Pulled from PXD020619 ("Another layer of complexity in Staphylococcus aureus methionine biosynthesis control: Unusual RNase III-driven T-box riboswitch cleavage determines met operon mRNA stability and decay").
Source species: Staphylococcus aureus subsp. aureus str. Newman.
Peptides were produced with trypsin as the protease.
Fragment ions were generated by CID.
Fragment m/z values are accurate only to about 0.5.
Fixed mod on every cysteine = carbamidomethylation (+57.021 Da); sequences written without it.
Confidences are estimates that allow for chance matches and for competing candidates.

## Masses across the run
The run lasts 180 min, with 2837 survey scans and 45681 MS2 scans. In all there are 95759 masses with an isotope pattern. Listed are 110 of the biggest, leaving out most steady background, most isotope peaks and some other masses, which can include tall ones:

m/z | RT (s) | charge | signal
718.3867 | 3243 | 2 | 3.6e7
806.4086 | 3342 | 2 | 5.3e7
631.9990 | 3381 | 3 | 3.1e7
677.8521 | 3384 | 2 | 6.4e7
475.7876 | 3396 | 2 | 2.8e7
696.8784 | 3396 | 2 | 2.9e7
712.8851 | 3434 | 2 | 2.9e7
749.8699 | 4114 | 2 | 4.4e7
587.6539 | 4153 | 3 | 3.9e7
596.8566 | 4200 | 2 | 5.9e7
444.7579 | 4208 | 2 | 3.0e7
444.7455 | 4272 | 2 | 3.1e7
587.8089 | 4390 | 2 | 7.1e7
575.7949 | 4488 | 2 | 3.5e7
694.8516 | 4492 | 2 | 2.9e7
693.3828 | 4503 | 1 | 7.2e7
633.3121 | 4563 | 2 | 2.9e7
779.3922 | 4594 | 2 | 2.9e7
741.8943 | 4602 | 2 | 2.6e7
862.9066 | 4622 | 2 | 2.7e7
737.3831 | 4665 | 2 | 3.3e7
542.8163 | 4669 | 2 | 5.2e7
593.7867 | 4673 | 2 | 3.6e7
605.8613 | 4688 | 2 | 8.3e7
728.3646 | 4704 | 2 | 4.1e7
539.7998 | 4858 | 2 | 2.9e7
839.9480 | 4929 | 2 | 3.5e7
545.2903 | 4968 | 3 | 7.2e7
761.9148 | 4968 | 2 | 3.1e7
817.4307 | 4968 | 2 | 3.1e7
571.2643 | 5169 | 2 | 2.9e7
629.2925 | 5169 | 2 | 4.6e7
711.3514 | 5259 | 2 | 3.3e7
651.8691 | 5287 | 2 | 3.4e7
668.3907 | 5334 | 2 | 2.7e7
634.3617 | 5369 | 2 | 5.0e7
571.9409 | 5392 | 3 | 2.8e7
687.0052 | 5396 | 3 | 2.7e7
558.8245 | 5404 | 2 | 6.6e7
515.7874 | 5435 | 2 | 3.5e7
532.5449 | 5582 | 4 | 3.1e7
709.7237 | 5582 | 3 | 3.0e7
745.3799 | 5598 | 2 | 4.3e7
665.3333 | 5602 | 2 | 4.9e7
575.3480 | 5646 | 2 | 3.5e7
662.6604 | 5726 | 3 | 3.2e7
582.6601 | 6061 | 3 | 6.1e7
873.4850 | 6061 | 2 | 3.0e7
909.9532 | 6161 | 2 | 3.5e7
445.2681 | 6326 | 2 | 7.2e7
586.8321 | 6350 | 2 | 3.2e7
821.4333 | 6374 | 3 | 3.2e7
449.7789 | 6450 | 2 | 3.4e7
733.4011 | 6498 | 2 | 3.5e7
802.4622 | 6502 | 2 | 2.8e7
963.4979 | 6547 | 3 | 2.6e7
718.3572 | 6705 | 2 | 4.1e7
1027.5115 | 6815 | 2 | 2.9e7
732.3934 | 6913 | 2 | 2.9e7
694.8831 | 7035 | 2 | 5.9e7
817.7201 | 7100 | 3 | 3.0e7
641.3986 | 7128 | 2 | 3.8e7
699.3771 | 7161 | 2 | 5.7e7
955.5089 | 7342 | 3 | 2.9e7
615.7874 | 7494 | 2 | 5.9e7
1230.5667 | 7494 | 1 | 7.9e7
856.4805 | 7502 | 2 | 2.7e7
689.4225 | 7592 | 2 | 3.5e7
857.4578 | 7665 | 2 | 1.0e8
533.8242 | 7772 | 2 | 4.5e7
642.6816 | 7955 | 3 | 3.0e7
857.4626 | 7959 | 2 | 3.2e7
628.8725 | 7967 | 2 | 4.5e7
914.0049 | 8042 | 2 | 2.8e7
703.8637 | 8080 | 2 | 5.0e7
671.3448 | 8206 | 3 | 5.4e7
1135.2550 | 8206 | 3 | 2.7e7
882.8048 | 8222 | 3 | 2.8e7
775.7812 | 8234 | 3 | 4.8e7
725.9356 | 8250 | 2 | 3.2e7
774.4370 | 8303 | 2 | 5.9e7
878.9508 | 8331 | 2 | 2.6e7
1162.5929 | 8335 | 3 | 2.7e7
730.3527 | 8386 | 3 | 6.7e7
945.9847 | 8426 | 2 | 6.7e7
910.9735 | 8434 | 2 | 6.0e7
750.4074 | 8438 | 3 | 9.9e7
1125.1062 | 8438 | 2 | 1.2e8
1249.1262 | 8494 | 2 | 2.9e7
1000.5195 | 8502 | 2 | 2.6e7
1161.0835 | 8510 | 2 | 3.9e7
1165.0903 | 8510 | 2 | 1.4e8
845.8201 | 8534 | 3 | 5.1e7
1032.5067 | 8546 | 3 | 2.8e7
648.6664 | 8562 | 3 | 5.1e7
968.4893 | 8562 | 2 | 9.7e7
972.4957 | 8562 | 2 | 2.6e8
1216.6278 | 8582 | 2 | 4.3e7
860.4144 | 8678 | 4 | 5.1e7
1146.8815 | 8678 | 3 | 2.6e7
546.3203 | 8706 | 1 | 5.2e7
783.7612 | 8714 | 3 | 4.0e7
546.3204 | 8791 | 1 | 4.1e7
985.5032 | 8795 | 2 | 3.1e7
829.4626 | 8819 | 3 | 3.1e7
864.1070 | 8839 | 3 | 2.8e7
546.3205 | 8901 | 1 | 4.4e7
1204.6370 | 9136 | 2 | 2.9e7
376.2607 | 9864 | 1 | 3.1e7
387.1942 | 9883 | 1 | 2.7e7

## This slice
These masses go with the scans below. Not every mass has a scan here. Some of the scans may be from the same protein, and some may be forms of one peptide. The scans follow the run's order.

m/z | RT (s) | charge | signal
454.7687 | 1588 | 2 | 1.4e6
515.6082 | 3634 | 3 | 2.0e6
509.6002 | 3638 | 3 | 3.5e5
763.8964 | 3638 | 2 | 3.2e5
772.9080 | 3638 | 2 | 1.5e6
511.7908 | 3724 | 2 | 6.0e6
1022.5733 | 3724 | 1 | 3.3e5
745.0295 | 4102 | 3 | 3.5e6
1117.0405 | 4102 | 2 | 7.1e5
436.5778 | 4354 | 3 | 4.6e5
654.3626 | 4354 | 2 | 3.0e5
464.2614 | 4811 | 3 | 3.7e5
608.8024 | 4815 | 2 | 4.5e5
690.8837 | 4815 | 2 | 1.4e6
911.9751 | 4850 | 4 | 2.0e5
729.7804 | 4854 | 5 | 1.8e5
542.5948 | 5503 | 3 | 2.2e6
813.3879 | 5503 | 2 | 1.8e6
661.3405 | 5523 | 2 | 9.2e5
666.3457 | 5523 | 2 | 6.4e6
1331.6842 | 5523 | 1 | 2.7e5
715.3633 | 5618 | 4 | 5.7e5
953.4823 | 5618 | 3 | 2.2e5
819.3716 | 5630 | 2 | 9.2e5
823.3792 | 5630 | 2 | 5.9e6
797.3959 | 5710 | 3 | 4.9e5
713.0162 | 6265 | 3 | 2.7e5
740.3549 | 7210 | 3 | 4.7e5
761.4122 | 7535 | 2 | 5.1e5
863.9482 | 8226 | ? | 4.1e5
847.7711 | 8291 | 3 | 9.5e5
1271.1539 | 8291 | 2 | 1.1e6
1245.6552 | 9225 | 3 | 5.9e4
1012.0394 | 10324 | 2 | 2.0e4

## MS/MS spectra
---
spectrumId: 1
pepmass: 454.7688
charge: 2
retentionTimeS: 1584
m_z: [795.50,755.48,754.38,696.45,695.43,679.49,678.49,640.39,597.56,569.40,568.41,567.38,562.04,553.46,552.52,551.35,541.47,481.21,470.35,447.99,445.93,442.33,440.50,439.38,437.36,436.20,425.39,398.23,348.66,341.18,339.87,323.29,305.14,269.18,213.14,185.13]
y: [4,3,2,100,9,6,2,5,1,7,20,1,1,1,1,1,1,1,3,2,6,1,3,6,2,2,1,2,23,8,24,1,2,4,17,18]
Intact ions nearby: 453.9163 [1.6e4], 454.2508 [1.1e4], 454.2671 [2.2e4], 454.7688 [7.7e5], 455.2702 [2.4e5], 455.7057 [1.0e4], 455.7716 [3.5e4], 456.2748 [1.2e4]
Matched peaks: 185.13 (a2+) | 213.14 (b2+) | 269.18 (y2+) | 341.18 (b3+) | 348.66 (y6++) | 398.23 (y7++) | 439.38 (y4+) | 445.93 (parent-H2O++) | 470.35 (b4+) | 568.41 (y5+) | 640.39 (b6+) | 678.49 (y6-H2O+) | 679.49 (y6-NH3+) | 696.45 (y6+) | 795.50 (y7+)
Ranked matches:
- LVQEVANK[+8.0142] [very high, 99%]
From: Chaperonin GroEL (groEL, A6QIM7)

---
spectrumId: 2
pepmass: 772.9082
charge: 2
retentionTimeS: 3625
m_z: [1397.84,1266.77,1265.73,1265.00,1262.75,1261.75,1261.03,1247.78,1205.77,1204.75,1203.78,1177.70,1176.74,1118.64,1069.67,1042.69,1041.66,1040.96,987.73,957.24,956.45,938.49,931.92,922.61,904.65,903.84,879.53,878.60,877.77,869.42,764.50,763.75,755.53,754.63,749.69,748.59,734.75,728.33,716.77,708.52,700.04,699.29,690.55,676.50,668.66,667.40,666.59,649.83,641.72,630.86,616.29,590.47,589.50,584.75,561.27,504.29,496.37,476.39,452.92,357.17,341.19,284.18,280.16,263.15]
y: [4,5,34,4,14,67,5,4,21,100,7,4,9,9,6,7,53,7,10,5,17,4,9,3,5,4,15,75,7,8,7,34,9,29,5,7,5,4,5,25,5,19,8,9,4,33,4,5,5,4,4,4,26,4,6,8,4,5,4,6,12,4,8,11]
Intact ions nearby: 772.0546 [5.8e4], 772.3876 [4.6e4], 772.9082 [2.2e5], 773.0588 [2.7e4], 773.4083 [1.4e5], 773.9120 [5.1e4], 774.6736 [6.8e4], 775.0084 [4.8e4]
Matched peaks: 263.15 (b2-NH3+) | 280.16 (b2+) | 284.18 (y2+) | 341.19 (y3+) | 476.39 (b4+) | 504.29 (y4+) | 589.50 (b5+) | 590.47 (b5+ 13C) | 667.40 (y5+) | 676.50 (b6+) | 690.55 (b12-H2O++) | 763.75 (parent-H2O++) | 869.42 (y7+) | 878.60 (b8+) | 879.53 (b8+ 13C) | 938.49 (y8-H2O+) | 956.45 (y8+) | 1041.66 (b9+) | 1042.69 (b9+ 13C) | 1069.67 (y9+) | 1176.74 (a10+) | 1204.75 (b10+) | 1205.77 (b10+ 13C) | 1247.78 (y11-H2O+) | 1261.75 (b11+) | 1262.75 (b11+ 13C) | 1265.73 (y11+) | 1266.77 (y11+ 13C) | 1397.84 (b12+)
Ranked matches:
- IR[+10.0083]PVISSDYYGK[+8.0142]E [very high, 99%]
From: DNA-directed RNA polymerase subunit omega (rpoZ, P66725)

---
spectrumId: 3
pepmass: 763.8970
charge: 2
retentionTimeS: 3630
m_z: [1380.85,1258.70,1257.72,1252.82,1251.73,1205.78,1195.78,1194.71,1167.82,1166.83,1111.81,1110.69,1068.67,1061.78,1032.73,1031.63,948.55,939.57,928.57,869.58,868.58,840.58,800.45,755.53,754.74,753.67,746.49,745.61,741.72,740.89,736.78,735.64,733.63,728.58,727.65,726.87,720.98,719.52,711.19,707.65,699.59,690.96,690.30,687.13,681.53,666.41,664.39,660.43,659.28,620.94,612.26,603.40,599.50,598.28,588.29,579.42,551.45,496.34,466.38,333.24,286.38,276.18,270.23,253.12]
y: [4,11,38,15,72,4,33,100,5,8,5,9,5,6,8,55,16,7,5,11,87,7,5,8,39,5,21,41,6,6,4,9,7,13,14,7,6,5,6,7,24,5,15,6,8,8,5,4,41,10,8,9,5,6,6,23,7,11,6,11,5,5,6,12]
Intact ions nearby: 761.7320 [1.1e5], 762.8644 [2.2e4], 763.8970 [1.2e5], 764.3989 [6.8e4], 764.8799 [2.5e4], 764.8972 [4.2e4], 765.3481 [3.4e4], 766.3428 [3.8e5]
Matched peaks: 253.12 (b2-NH3+) | 270.23 (b2+) | 276.18 (y2+) | 333.24 (y3+) | 466.38 (b4+) | 496.34 (y4+) | 551.45 (a5+) | 579.42 (b5+) | 659.28 (y5+) | 660.43 (y5+ 13C) | 666.41 (b6+) | 707.65 (y12++) | 735.64 (b7-H2O+) | 736.78 (b7-H2O+ 13C) | 753.67 (b7+) | 754.74 (parent-H2O++) | 840.58 (a8+) | 868.58 (b8+) | 869.58 (b8+ 13C) | 948.55 (y8+) | 1031.63 (b9+) | 1032.73 (b9+ 13C) | 1194.71 (b10+) | 1195.78 (b10+ 13C) | 1251.73 (b11+) | 1252.82 (b11+ 13C) | 1257.72 (y11+) | 1258.70 (y11+ 13C)
Ranked matches:
- IRPVISSDYYGKE [very high, 99%]
From: DNA-directed RNA polymerase subunit omega (rpoZ, P66725)

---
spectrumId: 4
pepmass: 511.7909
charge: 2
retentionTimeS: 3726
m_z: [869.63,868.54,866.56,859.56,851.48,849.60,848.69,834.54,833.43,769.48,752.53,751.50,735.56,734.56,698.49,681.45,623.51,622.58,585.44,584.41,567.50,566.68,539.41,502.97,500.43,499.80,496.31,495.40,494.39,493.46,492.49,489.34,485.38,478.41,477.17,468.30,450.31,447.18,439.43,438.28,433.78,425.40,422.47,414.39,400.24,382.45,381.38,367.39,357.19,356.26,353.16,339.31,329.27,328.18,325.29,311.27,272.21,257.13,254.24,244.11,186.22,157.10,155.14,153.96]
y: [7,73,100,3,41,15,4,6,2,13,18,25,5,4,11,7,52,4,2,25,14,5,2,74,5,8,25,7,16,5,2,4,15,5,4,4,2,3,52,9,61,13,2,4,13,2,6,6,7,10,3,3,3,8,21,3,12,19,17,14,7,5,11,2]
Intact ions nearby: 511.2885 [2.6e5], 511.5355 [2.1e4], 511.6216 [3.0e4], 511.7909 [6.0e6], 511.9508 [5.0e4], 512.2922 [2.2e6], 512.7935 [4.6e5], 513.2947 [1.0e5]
Matched peaks: 155.14 (y1+) | 157.10 (b2+) | 244.11 (a3+) | 254.24 (y2+ or b3-H2O+) | 272.21 (b3+) | 325.29 (y3+) | 400.24 (b4+) | 433.78 (y8++) | 439.43 (y4+) | 485.38 (a5+) | 493.46 (y5-NH3+) | 496.31 (b5-NH3+) | 502.97 (parent-H2O++) | 584.41 (b6+) | 585.44 (b6+ 13C) | 623.51 (y6+) | 681.45 (b7-NH3+) | 698.49 (b7+) | 734.56 (y7-NH3+) | 751.50 (y7+) | 769.48 (b8+) | 849.60 (y8-NH3+) | 851.48 (b9-NH3+) | 866.56 (y8+) | 868.54 (b9+) | 869.63 (b9+ 13C)
Ranked matches:
- GVDQLANAVK[+8.0142] [very high, 99%]
From: Chaperonin GroEL (groEL, A6QIM7)

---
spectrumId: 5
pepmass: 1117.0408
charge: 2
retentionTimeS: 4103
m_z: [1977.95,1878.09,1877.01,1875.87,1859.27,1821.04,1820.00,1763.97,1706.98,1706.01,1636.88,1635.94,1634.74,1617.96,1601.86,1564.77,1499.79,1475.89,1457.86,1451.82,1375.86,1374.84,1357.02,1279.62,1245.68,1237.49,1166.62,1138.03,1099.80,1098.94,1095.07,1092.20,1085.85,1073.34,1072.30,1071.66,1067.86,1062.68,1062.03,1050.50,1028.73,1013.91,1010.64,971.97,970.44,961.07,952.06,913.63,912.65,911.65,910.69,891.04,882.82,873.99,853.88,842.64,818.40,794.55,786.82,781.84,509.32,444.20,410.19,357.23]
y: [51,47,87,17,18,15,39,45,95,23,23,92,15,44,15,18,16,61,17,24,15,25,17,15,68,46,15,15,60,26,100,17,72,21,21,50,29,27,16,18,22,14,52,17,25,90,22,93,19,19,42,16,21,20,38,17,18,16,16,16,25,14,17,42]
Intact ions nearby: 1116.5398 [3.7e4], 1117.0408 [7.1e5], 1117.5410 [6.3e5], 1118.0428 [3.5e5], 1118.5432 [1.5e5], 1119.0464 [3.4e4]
Matched peaks: 357.23 (y3+) | 509.32 (b5-H2O+) | 818.40 (y13++) | 842.64 (b8-NH3+) | 853.88 (y14++) | 882.82 (b15++) | 910.69 (y15++) | 913.63 (y7+) | 961.07 (y16++) | 1010.64 (y17++) | 1028.73 (y8+) | 1067.86 (y18++) | 1085.85 (y9+) | 1245.68 (y10+) | 1374.84 (y11+) | 1375.86 (y11+ 13C) | 1457.86 (y12-H2O+) | 1475.89 (y12+) | 1635.94 (y13+) | 1636.88 (y13+ 13C) | 1706.98 (y14+) | 1763.97 (b15+) | 1820.00 (y15+) | 1821.04 (y15+ 13C) | 1877.01 (b16+) | 1878.09 (b16+ 13C) | 1977.95 (b17+)
Ranked matches:
- VNVTLACTECGDR[+10.0083]NYITTK[+8.0142] [very high, 99%]
From: Large ribosomal subunit protein bL33C (rpmG3, A6QH94) (or a close relative)

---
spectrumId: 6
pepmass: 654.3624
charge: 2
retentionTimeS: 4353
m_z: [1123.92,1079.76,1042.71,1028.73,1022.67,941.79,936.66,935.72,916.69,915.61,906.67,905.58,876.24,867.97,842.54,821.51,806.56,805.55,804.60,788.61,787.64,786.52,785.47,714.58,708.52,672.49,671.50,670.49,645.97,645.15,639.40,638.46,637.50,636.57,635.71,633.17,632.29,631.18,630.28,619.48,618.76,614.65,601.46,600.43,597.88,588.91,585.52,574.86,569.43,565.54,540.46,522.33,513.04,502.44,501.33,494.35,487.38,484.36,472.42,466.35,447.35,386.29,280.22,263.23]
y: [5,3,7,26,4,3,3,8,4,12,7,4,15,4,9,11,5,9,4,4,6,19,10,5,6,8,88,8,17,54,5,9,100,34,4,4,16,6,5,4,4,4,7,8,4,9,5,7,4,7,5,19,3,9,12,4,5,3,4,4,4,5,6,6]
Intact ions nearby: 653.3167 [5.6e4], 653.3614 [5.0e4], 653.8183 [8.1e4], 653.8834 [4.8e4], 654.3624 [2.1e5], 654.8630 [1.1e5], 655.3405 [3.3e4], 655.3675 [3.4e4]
Matched peaks: 263.23 (b2-NH3+) | 280.22 (b2+) | 487.38 (y4+) | 494.35 (a4+) | 522.33 (b4+) | 588.91 (y10-H2O++) | 600.43 (y5+) | 619.48 (b5-H2O+) | 637.50 (b5+) | 638.46 (b5+ 13C) | 645.15 (parent-H2O++) | 671.50 (y6+) | 672.49 (y6+ 13C) | 708.52 (b6+) | 786.52 (y7+) | 787.64 (y7+ 13C) | 804.60 (b7-NH3+) | 821.51 (b7+) | 915.61 (y8+) | 916.69 (y8+ 13C) | 935.72 (b8+) | 936.66 (b8+ 13C) | 1022.67 (b9+) | 1028.73 (y9+)
Ranked matches:
- LR[+10.0083]IEDALNSTR[+10.0083] [very high, 99%]
From: Chaperonin GroEL (groEL, A6QIM7)

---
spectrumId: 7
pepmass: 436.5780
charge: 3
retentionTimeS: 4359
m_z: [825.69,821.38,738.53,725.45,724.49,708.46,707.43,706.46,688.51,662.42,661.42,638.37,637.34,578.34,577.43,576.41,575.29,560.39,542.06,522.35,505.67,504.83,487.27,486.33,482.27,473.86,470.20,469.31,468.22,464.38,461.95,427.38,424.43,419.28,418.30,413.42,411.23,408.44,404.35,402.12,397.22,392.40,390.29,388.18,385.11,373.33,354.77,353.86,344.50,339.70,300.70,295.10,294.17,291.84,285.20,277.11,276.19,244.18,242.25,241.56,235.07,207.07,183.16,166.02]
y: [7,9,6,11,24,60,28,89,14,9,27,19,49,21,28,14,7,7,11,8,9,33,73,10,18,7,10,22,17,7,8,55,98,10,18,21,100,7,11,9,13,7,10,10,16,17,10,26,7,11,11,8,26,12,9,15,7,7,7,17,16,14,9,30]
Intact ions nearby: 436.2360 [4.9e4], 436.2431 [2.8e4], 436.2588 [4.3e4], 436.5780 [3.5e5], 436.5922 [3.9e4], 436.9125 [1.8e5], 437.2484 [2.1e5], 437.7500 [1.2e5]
The same neutral mass as scan 6, at another charge and at about the same time. Shared peaks include scan 6's b4+, b5+, b6+, b7+ and y4+.
Matched peaks: 244.18 (y4++) | 300.70 (y5++) | 373.33 (y3+) | 411.23 (b7++) | 468.22 (b8++) | 469.31 (y4-H2O+) | 487.27 (y4+) | 522.35 (b4+) | 637.34 (b5+) | 638.37 (b5+ 13C) | 708.46 (b6+) | 821.38 (b7+)
Ranked matches:
- LR[+10.0083]IEDALNSTR[+10.0083] [very high, 99%]
From: Chaperonin GroEL (groEL, A6QIM7)

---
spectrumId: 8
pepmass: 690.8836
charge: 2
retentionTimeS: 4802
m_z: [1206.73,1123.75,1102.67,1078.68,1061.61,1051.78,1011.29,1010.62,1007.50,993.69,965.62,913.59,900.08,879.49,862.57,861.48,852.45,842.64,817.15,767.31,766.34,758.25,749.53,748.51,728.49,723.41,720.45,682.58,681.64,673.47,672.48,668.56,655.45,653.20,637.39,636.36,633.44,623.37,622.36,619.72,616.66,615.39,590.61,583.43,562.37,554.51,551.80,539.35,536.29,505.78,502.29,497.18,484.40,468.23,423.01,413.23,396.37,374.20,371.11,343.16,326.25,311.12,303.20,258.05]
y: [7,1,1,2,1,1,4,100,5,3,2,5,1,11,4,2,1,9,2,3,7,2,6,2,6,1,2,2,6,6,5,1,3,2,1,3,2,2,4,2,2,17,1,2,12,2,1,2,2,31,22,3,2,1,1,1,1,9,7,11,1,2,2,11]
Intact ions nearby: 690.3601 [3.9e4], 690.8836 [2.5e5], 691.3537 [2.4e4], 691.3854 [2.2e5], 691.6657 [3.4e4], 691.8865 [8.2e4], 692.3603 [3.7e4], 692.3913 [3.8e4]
Matched peaks: 258.05 (b3+) | 343.16 (a4+) | 371.11 (b4+) | 374.20 (y3+) | 502.29 (y4+) | 505.78 (y9++) | 539.35 (b6+) | 562.37 (y10++) | 615.39 (y5+) | 636.36 (b7-NH3+) | 637.39 (b7-NH3+ 13C) | 653.20 (b7+) | 655.45 (y12++) | 728.49 (y6+) | 748.51 (b8-H2O+) | 749.53 (b8-NH3+) | 766.34 (b8+) | 767.31 (b8+ 13C) | 842.64 (y7+) | 862.57 (b9-NH3+) | 879.49 (b9+) | 913.59 (y8+) | 993.69 (y9-NH3+) | 1007.50 (b10+) | 1010.62 (y9+) | 1078.68 (b11+) | 1206.73 (b12+)
Ranked matches:
- AADLPANLIQAQR [very high, 99%]
From: 6-phosphogluconate dehydrogenase, decarboxylating (gnd, P63334)

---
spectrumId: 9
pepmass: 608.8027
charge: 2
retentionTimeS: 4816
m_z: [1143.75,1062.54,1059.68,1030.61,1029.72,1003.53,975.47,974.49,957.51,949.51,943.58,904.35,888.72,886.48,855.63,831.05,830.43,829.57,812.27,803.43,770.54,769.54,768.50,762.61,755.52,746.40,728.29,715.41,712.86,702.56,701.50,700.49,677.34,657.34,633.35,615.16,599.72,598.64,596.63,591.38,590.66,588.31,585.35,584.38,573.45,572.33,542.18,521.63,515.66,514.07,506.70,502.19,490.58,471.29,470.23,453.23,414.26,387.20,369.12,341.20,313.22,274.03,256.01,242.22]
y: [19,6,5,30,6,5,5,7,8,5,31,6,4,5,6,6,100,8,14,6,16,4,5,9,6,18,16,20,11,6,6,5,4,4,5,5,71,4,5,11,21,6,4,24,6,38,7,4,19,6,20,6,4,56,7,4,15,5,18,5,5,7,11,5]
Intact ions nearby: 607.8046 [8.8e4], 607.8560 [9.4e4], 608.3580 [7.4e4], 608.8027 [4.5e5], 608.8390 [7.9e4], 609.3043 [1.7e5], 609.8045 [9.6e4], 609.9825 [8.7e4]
Matched peaks: 242.22 (y2+) | 256.01 (b3-H2O+) | 274.03 (b3+) | 313.22 (y3+) | 369.12 (b4-H2O+) | 387.20 (b4+) | 414.26 (y4+) | 453.23 (y5-H2O+) | 471.29 (y5+) | 502.19 (b5+) | 515.66 (y10++) | 584.38 (y6+) | 585.35 (y6+ 13C) | 599.72 (parent-H2O++) | 633.35 (b6+) | 715.41 (y7+) | 728.29 (b7-H2O+) | 746.40 (b7+) | 803.43 (b8+) | 830.43 (y8+) | 886.48 (b9-H2O+) | 904.35 (b9+) | 943.58 (y9+) | 957.51 (b10-H2O+) | 975.47 (b10+) | 1030.61 (y10+) | 1062.54 (b11+)
Ranked matches:
- DASIDMLGTASK[+8.0142] [very high, 99%]
From: Chaperonin GroEL (groEL, A6QIM7)

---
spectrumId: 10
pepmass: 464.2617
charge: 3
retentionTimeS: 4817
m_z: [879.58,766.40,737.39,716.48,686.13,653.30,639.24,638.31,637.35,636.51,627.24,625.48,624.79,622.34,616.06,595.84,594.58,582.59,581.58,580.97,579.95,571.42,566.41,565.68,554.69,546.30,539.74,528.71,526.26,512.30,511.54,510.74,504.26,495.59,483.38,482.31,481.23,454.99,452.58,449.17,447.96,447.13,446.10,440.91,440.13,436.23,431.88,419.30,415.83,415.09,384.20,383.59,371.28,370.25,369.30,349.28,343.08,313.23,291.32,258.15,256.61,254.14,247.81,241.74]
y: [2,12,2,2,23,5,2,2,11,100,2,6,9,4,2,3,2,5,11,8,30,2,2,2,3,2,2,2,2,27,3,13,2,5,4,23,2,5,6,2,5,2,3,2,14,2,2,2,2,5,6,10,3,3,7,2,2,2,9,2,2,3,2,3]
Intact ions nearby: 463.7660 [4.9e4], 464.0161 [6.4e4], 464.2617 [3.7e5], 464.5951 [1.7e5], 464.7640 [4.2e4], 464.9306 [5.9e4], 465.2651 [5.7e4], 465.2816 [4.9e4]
Relative to scan 8, the neutral mass is about 10.01 Da heavier. Shared peaks include scan 8's b7+ and b8+. Moved by the same mass, divided by the ion's charge: scan 8's y3+ to 384.20, y4+ to 512.30, y9++ to 510.74.
Matched peaks: 313.23 (y2+) | 383.59 (b8++) | 384.20 (y3+) | 440.13 (b9++) | 504.26 (b10++) | 510.74 (y9++) | 512.30 (y4+) | 624.79 (y11++) | 653.30 (b7+) | 766.40 (b8+)
Ranked matches:
- AADLPANLIQAQR[+10.0083] [very high, 99%]
From: 6-phosphogluconate dehydrogenase, decarboxylating (gnd, P63334)

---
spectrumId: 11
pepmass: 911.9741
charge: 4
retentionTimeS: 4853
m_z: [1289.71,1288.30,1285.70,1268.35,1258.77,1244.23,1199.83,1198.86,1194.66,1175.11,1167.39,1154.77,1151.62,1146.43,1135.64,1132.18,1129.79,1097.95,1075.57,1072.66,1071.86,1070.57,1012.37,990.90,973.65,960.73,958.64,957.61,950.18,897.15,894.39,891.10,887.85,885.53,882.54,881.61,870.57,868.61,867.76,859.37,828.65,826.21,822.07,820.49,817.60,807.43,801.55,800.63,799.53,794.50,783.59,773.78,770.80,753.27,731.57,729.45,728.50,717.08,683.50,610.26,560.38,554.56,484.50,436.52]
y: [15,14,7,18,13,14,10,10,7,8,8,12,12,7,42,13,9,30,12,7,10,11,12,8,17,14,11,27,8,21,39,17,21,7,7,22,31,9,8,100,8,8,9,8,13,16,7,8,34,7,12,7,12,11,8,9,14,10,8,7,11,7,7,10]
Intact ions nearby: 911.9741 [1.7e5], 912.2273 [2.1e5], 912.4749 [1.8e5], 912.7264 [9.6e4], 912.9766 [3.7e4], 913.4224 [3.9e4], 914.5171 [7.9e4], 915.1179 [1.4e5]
Matched peaks: 484.50 (y4+) | 728.50 (y6+) | 799.53 (y7+) | 800.63 (y7+ 13C) | 859.37 (b24+++) | 870.57 (y8+) | 897.15 (b16++ or b25+++) | 957.61 (y9+) | 958.64 (y9+ 13C) | 973.65 (b28+++) | 1070.57 (y10+) | 1097.95 (b31+++) | 1135.64 (b32+++) | 1175.11 (b21++) | 1198.86 (y12+) | 1288.30 (b24++)
Ranked matches:
- VAVEALHENSQK[+8.0142]VENK[+8.0142]NEIAQVGAISAADEEIGR[+10.0083] [high, 90%]
From: Chaperonin GroEL (groEL, A6QIM7)

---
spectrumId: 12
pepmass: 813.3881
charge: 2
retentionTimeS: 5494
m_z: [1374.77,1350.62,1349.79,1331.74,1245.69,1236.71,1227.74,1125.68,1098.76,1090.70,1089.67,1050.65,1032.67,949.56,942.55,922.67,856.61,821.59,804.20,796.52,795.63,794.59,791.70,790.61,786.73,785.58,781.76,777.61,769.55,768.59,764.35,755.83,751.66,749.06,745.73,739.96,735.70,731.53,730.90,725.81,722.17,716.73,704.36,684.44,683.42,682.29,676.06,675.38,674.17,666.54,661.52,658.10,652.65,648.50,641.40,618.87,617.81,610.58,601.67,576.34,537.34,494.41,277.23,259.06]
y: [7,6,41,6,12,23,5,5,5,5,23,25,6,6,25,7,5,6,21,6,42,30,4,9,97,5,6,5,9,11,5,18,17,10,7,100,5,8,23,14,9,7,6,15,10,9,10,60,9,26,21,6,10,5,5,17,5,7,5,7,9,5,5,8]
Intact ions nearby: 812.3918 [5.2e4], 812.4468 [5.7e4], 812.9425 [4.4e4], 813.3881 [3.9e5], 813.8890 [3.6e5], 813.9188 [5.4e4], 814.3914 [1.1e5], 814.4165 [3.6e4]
Matched peaks: 277.23 (y2+) | 537.34 (b5+) | 576.34 (y4+) | 618.87 (b10++) | 666.54 (b6-H2O+ or b11-H2O++) | 675.38 (b11++) | 684.44 (b6+) | 704.36 (y5+) | 739.96 (b12++) | 821.59 (b7+) | 922.67 (b8+) | 942.55 (y7+) | 1032.67 (b9-H2O+) | 1050.65 (b9+) | 1089.67 (y8+) | 1090.70 (y8+ 13C) | 1227.74 (y10-H2O+) | 1236.71 (b10+) | 1245.69 (y10+) | 1331.74 (b11-H2O+) | 1349.79 (b11+) | 1350.62 (b11+ 13C) | 1374.77 (y11+)
Ranked matches:
- DK[+8.0142]EGVFHTQWIEE [very high, 99%]
From: 6-phosphogluconate dehydrogenase, decarboxylating (gnd, P63334)

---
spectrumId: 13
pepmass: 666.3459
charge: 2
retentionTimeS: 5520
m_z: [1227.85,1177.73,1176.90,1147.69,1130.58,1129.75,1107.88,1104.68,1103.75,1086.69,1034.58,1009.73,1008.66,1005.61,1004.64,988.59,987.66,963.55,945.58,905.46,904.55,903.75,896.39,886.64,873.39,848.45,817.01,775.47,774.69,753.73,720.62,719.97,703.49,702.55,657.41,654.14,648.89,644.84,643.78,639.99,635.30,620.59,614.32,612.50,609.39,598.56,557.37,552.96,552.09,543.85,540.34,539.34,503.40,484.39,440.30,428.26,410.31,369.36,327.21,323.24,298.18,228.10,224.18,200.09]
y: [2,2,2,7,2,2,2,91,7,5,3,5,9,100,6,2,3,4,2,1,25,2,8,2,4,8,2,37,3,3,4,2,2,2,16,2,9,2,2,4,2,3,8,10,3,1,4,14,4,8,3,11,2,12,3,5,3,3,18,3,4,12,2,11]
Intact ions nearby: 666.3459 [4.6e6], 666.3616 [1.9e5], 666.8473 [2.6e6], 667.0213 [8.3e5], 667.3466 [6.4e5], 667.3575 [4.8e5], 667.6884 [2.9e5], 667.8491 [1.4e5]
Matched peaks: 200.09 (a2+) | 228.10 (b2+) | 327.21 (b3+) | 369.36 (y3+) | 410.31 (b4-H2O+) | 428.26 (b4+) | 484.39 (y4+) | 539.34 (b5-H2O+) | 543.85 (y9-H2O++) | 552.96 (y9++) | 557.37 (b5+) | 609.39 (y10++) | 612.50 (y5+) | 657.41 (parent-H2O++) | 703.49 (b6-NH3+) | 775.47 (y6+) | 848.45 (b7+) | 904.55 (y7+) | 905.46 (y7+ 13C) | 963.55 (b8+) | 987.66 (y8-H2O+) | 1005.61 (y8+) | 1034.58 (b9+) | 1086.69 (y9-H2O+) | 1104.68 (y9+) | 1129.75 (b10-H2O+) | 1130.58 (b10-NH3+) | 1147.69 (b10+)
Ranked matches:
- NIVTEYQDALR[+10.0083] [very high, 99%]
From: 6-phosphogluconate dehydrogenase, decarboxylating (gnd, P63334)

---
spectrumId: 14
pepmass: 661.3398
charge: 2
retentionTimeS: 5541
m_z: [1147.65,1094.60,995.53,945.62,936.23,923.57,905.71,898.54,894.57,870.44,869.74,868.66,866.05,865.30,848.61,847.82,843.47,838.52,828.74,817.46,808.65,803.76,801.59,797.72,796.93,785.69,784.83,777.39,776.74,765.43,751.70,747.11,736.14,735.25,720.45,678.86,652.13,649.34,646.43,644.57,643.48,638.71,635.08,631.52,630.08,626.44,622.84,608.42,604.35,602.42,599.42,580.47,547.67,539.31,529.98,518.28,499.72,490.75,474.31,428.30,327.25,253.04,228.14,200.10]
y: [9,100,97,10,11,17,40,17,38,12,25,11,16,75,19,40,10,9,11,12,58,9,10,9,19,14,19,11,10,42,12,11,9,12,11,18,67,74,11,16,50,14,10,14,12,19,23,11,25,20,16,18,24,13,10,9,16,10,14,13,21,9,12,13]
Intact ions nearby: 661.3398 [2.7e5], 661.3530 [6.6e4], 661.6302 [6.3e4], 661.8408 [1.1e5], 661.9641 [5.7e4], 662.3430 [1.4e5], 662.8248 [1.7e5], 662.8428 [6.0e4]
Relative to scan 13, this peptide measures about 10.01 Da lighter. Shared peaks include scan 13's b2+, b3+, b4+ and b10+. Shifted by that mass: that scan's y4+ to 474.31, y5+ to 602.42, y6+ to 765.43, y7+ to 894.57, y8+ to 995.53.
Matched peaks: 200.10 (a2+) | 228.14 (b2+) | 327.25 (b3+) | 428.30 (b4+) | 474.31 (y4+) | 539.31 (b5-H2O+) | 602.42 (y5+) | 604.35 (y10++) | 652.13 (parent-H2O++) | 720.45 (b6+) | 765.43 (y6+) | 894.57 (y7+) | 995.53 (y8+) | 1094.60 (y9+) | 1147.65 (b10+)
Ranked matches:
- NIVTEYQDALR [very high, 99%]
From: 6-phosphogluconate dehydrogenase, decarboxylating (gnd, P63334)

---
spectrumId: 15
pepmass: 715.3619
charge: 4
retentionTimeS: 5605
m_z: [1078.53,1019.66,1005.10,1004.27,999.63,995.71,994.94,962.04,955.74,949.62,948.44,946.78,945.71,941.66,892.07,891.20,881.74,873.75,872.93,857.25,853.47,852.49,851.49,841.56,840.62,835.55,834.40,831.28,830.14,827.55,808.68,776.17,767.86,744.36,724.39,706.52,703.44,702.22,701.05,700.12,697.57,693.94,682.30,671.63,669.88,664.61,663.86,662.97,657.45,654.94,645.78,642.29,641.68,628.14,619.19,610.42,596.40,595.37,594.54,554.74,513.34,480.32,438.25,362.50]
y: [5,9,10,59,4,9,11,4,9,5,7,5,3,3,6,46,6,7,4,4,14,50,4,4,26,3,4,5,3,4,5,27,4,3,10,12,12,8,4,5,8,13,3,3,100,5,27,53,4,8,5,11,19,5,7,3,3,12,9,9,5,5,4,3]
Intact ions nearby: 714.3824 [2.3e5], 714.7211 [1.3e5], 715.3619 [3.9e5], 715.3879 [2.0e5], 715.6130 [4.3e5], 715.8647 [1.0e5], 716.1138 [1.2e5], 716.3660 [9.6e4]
Matched peaks: 438.25 (y4+) | 480.32 (b4+) | 594.54 (y15+++) | 595.37 (b5+) | 596.40 (b5+ 13C) | 654.94 (b11++) | 662.97 (y11++) | 669.88 (y17+++) | 703.44 (y6-H2O+) | 706.52 (b6-H2O+ or y18-H2O+++) | 724.39 (b6+) | 776.17 (y13++) | 840.62 (y14++) | 852.49 (b7+) | 853.47 (b7+ 13C) | 891.20 (y15++) | 945.71 (y8+) | 955.74 (y16++) | 1004.27 (y17++) | 1078.53 (b9+)
Ranked matches:
- AR[+10.0083]EIDEQPETELLSEYHSFK[+8.0142]PVGR[+10.0083] [very high, 99%]
From: DNA-directed RNA polymerase subunit omega (rpoZ, P66725)

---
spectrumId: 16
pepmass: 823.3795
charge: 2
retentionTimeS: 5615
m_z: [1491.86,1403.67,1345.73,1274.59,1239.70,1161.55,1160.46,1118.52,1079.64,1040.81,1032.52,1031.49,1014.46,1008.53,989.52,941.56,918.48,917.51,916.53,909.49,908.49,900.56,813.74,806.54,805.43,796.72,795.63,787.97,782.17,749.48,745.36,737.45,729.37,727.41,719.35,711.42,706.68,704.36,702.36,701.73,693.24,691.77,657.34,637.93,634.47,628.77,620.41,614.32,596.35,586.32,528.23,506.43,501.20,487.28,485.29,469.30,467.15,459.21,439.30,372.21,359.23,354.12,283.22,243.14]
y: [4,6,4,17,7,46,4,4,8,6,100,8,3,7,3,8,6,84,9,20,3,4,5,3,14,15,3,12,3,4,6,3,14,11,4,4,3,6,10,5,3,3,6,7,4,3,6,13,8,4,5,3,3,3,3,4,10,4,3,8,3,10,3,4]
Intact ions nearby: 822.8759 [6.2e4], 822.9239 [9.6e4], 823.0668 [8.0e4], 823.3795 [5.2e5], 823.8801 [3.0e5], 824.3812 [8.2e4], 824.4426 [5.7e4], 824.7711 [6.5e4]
Matched peaks: 243.14 (b2+) | 283.22 (y3+) | 354.12 (b3-H2O+) | 372.21 (b3+) | 459.21 (y8++) | 467.15 (b4-H2O+) | 485.29 (b4+) | 528.23 (y5+) | 586.32 (a5+) | 596.35 (b5-H2O+) | 614.32 (b5+) | 637.93 (y11++) | 657.34 (y6+) | 702.36 (y12++) | 711.42 (b6-H2O+) | 729.37 (b6+) | 917.51 (y8+) | 918.48 (y8+ 13C) | 989.52 (b8+) | 1014.46 (y9-H2O+) | 1032.52 (y9+) | 1118.52 (b9+) | 1161.55 (y10+) | 1274.59 (y11+) | 1345.73 (b11-H2O+)
Ranked matches:
- EIELEDPYENMGAK[+8.0142] [very high, 99%]
From: Chaperonin GroEL (groEL, A6QIM7)

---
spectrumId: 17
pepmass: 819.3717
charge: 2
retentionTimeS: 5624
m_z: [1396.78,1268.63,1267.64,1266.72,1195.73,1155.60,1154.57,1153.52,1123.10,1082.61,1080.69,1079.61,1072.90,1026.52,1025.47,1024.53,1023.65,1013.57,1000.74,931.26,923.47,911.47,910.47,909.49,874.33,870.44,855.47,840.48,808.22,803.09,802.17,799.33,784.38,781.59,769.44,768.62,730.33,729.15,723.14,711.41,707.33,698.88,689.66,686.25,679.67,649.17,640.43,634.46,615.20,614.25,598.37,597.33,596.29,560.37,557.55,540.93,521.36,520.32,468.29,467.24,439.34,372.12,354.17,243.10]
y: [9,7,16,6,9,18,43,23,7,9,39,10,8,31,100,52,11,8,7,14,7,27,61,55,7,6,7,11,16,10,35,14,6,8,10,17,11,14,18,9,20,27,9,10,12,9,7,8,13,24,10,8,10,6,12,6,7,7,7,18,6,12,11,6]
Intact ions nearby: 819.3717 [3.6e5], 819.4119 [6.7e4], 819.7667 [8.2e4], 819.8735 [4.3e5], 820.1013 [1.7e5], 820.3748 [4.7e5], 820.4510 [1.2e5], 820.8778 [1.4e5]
Compared with scan 16, the neutral mass is about 8.02 Da lighter. The peaks in common include scan 16's b2+, b3+, b5+ and b6+. Moved by the same mass: scan 16's y5+ to 520.32, y6+ to 649.17, y8+ to 909.49, y9+ to 1024.53, y10+ to 1153.52.
Matched peaks: 243.10 (b2+) | 354.17 (b3-H2O+) | 372.12 (b3+) | 467.24 (b4-H2O+) | 468.29 (b4-H2O+ 13C) | 520.32 (y5+) | 596.29 (b5-H2O+) | 614.25 (b5+) | 615.20 (b5+ 13C) | 649.17 (y6+) | 711.41 (b6-H2O+) | 729.15 (b6+) | 808.22 (b7-H2O+) | 909.49 (y8+) | 1024.53 (y9+) | 1153.52 (y10+) | 1266.72 (y11+)
Ranked matches:
- EIELEDPYENMGAK [very high, 99%]
From: Chaperonin GroEL (groEL, A6QIM7)

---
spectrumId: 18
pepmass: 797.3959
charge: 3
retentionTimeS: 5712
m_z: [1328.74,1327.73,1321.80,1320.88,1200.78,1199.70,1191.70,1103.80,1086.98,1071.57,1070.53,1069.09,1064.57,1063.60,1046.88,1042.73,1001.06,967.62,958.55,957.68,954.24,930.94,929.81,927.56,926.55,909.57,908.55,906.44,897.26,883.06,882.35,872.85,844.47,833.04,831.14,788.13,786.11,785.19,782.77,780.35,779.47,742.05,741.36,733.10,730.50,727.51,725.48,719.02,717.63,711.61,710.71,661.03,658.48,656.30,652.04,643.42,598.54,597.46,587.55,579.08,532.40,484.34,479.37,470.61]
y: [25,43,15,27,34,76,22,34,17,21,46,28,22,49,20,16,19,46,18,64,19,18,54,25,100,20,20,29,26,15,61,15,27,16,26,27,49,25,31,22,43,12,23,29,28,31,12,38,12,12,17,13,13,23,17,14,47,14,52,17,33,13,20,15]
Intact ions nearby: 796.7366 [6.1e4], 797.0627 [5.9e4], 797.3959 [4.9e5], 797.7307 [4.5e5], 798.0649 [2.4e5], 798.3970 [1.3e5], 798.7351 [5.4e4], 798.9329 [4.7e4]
Matched peaks: 479.37 (b8++) | 484.34 (y3+) | 598.54 (y4+ or b15+++) | 652.04 (y10-H2O++) | 661.03 (y10++) | 717.63 (y11++) | 727.51 (y5+) | 730.50 (b6+) | 733.10 (b12++) | 788.13 (b13-H2O++) | 831.14 (y13++) | 844.47 (b7+) | 897.26 (b15++) | 908.55 (y7-H2O+) | 909.57 (y7-NH3+) | 926.55 (y7+) | 927.56 (y7+ 13C) | 954.24 (b16++) | 957.68 (b8+) | 958.55 (b8+ 13C) | 1063.60 (y8+) | 1064.57 (y8+ 13C) | 1069.09 (y17++) | 1070.53 (b9+) | 1071.57 (b9+ 13C) | 1103.80 (b18++) | 1191.70 (y9+) | 1199.70 (b10+) | 1200.78 (b10+ 13C) | 1327.73 (b11+) | 1328.74 (b11+ 13C)
Ranked matches:
- SR[+10.0083]FEAENLIEQHQAENWLR[+10.0083] [very high, 99%]
From: protein-serine/threonine phosphatase (NWMN_1129, A0A0H3K886)

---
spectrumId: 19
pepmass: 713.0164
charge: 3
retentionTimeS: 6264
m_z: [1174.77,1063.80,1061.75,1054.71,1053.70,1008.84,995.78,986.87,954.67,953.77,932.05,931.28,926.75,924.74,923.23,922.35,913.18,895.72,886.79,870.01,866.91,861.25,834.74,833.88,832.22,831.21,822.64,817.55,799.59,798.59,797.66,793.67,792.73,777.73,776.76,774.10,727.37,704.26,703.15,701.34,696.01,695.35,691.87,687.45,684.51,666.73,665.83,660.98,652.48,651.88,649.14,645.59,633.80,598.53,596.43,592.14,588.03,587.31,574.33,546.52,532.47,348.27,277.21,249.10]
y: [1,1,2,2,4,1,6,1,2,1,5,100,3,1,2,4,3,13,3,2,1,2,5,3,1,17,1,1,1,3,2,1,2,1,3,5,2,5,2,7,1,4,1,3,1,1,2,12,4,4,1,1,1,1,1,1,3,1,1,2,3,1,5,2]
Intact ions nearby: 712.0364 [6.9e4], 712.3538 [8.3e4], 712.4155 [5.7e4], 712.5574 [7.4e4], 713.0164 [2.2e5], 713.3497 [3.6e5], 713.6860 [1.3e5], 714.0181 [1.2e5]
Compared with scan 18, the neutral mass is about 253.14 Da lighter. Recurring here: scan 18's y5+, y7+, y10++ and y13++. Moved by the same mass: that scan's b8+ to 704.26 (b6+ here).
Matched peaks: 249.10 (a2+) | 277.21 (b2+) | 532.47 (y8++) | 660.98 (y10++) | 687.45 (b6-NH3+) | 704.26 (b6+) | 727.37 (y5+) | 774.10 (y12++) | 798.59 (y6+) | 799.59 (y6+ 13C) | 831.21 (y13++) | 895.72 (y14++) | 926.75 (y7+) | 931.28 (y15++) | 995.78 (y16++)
Ranked matches:
- FEAENLIEQHQAENWLR[+10.0083] [very high, 99%]
From: protein-serine/threonine phosphatase (NWMN_1129, A0A0H3K886)

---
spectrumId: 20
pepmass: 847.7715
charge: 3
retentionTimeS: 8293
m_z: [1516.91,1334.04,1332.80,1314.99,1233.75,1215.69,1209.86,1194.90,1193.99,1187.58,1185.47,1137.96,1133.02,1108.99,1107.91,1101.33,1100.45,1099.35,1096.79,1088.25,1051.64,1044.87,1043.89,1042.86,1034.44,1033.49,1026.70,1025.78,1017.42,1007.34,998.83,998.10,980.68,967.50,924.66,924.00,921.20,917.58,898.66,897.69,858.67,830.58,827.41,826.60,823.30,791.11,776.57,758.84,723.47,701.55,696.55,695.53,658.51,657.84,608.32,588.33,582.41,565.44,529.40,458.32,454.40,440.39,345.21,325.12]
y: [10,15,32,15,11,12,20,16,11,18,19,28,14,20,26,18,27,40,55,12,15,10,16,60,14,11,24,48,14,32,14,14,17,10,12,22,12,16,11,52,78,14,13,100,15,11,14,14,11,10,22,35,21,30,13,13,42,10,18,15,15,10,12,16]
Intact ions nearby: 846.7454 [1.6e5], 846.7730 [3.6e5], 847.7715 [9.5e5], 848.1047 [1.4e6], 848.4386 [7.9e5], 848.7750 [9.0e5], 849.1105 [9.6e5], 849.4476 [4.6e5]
Matched peaks: 345.21 (b3+) | 440.39 (b4-H2O+) | 454.40 (y4+) | 458.32 (b4+) | 529.40 (b5+) | 565.44 (y5-NH3+) | 582.41 (y5+) | 695.53 (y6+) | 701.55 (b7+) | 723.47 (b15++) | 823.30 (b17++) | 826.60 (y7+) | 827.41 (y7+ 13C) | 858.67 (b18++) | 897.69 (y8+) | 898.66 (y8+ 13C) | 921.20 (y18++) | 924.00 (b19++) | 980.68 (b20++) | 1007.34 (y20++) | 1025.78 (y9+) | 1026.70 (y9+ 13C) | 1042.86 (y21++) | 1096.79 (y10+) | 1099.35 (y22++) | 1137.96 (b23++) | 1185.47 (b24-H2O++) | 1209.86 (y11+) | 1215.69 (b13-H2O+) | 1233.75 (b13+) | 1332.80 (b14+) | 1516.91 (b16+)
Ranked matches:
- TNEIAGDGTTTATVLAQAMIQEGLK[+8.0142] [very high, 99%]
From: Chaperonin GroEL (groEL, A6QIM7)

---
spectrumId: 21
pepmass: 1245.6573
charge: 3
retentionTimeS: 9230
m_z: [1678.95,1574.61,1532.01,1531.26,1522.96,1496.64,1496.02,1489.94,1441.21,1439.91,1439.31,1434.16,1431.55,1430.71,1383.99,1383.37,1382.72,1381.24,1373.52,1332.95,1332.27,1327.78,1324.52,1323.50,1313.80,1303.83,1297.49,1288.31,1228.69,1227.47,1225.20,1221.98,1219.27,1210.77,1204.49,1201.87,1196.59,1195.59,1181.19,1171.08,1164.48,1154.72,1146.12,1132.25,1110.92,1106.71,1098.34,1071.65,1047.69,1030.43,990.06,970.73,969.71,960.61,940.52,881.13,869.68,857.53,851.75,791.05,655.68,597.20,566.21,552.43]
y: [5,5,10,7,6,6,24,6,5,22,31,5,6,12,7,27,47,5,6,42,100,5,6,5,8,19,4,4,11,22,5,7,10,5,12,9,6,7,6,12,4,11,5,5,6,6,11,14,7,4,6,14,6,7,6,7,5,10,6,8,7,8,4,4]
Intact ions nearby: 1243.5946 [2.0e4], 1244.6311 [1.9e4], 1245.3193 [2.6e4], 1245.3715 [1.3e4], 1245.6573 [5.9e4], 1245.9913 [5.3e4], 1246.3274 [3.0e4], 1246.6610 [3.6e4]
Matched peaks: 791.05 (y15++) | 857.53 (b8+) | 970.73 (b9+) | 990.06 (y19++) | 1047.69 (y20++) | 1071.65 (b10+) | 1098.34 (y21++) | 1154.72 (y22++) | 1204.49 (y23++) | 1303.83 (y25++) | 1327.78 (b13+) | 1332.27 (y26++) | 1382.72 (y27++) | 1430.71 (y28-H2O++ or y28-NH3++) | 1439.31 (y28++) | 1496.02 (y29++)
Ranked matches:
- AMLEDLAILTGAQVITDDLGLDLKDASIDM[+15.9949]LGTASK at M+1 [high, 90%]
From: Chaperonin GroEL (groEL, A6QIM7)

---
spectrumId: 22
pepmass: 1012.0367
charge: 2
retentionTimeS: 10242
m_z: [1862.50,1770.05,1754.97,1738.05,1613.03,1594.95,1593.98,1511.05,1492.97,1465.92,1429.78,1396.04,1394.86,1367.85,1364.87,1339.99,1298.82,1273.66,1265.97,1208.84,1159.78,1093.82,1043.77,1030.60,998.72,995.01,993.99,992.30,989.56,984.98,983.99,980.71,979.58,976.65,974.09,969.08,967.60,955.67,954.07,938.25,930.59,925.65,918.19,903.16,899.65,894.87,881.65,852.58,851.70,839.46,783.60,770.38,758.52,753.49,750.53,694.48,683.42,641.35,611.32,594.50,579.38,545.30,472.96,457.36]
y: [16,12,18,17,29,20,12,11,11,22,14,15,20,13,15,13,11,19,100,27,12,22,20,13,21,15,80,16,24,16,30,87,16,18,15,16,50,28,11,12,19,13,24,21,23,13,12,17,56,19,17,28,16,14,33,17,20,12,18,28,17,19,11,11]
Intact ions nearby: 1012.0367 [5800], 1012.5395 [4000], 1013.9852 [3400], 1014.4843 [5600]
Matched peaks: 594.50 (y5+) | 611.32 (b6-H2O+) | 750.53 (y7+) | 758.52 (b7+) | 851.70 (y8+) | 852.58 (y8+ 13C) | 930.59 (b9+) | 980.71 (y9+) | 1093.82 (y10+) | 1208.84 (y11+) | 1265.97 (y12+) | 1273.66 (b12+) | 1394.86 (y13+) | 1396.04 (y13+ 13C) | 1429.78 (b14+) | 1465.92 (y14+) | 1594.95 (y15+) | 1738.05 (b17-H2O+)
Ranked matches:
- VSEIEAEGDIETGVNIVLK[+8.0142] [very high, 99%]
From: Chaperonin GroEL (groEL, A6QIM7)

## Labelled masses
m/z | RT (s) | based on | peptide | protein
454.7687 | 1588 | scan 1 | LVQEVANK[+8.0142] | groEL
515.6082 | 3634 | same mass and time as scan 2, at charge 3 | IR[+10.0083]PVISSDYYGK[+8.0142]E | rpoZ
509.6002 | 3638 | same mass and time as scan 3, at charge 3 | IRPVISSDYYGKE | rpoZ
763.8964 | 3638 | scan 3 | IRPVISSDYYGKE | rpoZ
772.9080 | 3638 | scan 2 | IR[+10.0083]PVISSDYYGK[+8.0142]E | rpoZ
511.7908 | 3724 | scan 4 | GVDQLANAVK[+8.0142] | groEL
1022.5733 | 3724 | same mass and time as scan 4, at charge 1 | GVDQLANAVK[+8.0142] | groEL
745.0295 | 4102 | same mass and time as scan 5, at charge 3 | VNVTLACTECGDR[+10.0083]NYITTK[+8.0142] | rpmG3 (or a close relative)
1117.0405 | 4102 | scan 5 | VNVTLACTECGDR[+10.0083]NYITTK[+8.0142] | rpmG3 (or a close relative)
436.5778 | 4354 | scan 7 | LR[+10.0083]IEDALNSTR[+10.0083] | groEL
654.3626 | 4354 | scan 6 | LR[+10.0083]IEDALNSTR[+10.0083] | groEL
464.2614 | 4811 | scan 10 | AADLPANLIQAQR[+10.0083] | gnd
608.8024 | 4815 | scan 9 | DASIDMLGTASK[+8.0142] | groEL
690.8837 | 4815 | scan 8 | AADLPANLIQAQR | gnd
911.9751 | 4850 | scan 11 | VAVEALHENSQK[+8.0142]VENK[+8.0142]NEIAQVGAISAADEEIGR[+10.0083] | groEL
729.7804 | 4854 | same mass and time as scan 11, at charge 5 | VAVEALHENSQK[+8.0142]VENK[+8.0142]NEIAQVGAISAADEEIGR[+10.0083] | groEL
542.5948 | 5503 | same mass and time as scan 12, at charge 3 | DK[+8.0142]EGVFHTQWIEE | gnd
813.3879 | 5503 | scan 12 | DK[+8.0142]EGVFHTQWIEE | gnd
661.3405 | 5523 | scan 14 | NIVTEYQDALR | gnd
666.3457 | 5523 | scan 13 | NIVTEYQDALR[+10.0083] | gnd
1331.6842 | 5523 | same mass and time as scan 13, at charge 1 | NIVTEYQDALR[+10.0083] | gnd
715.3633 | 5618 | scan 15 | AR[+10.0083]EIDEQPETELLSEYHSFK[+8.0142]PVGR[+10.0083] | rpoZ
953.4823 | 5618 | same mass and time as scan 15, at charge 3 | AR[+10.0083]EIDEQPETELLSEYHSFK[+8.0142]PVGR[+10.0083] | rpoZ
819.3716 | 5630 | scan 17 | EIELEDPYENMGAK | groEL
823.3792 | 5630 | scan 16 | EIELEDPYENMGAK[+8.0142] | groEL
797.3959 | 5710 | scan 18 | SR[+10.0083]FEAENLIEQHQAENWLR[+10.0083] | protein-serine/threonine phosphatase (A0A0H3K886)
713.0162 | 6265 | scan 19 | FEAENLIEQHQAENWLR[+10.0083] | protein-serine/threonine phosphatase (A0A0H3K886)
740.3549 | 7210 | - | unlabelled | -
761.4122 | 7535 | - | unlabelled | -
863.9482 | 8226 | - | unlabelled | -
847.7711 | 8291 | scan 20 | TNEIAGDGTTTATVLAQAMIQEGLK[+8.0142] | groEL
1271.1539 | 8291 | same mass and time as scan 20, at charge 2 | TNEIAGDGTTTATVLAQAMIQEGLK[+8.0142] | groEL
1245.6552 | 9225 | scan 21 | AMLEDLAILTGAQVITDDLGLDLKDASIDM[+15.9949]LGTASK at M+1 | groEL
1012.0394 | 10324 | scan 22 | VSEIEAEGDIETGVNIVLK[+8.0142] | groEL

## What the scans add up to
- Scans 1, 4, 6, 7, 9, 11, 16, 17, 20, 21 and 22: 9 peptides of Chaperonin GroEL (groEL, A6QIM7). These scans cover residues 18-27, 58-104, 125-158, 285-320, 392-402 and 424-442 of its 538 residues.
- Scans 2, 3 and 15: 2 peptides of DNA-directed RNA polymerase subunit omega (rpoZ, P66725). These scans cover residues 27-50 and 60-72 of its 72 residues.
- Scans 8, 10, 12, 13 and 14: 3 peptides of 6-phosphogluconate dehydrogenase, decarboxylating (gnd, P63334). These scans cover residues 394-404, 432-444 and 456-468 of its 468 residues.
- Scans 18 and 19: 2 peptides of protein-serine/threonine phosphatase (NWMN_1129, A0A0H3K886). These scans cover residues 58-76 of its 247 residues.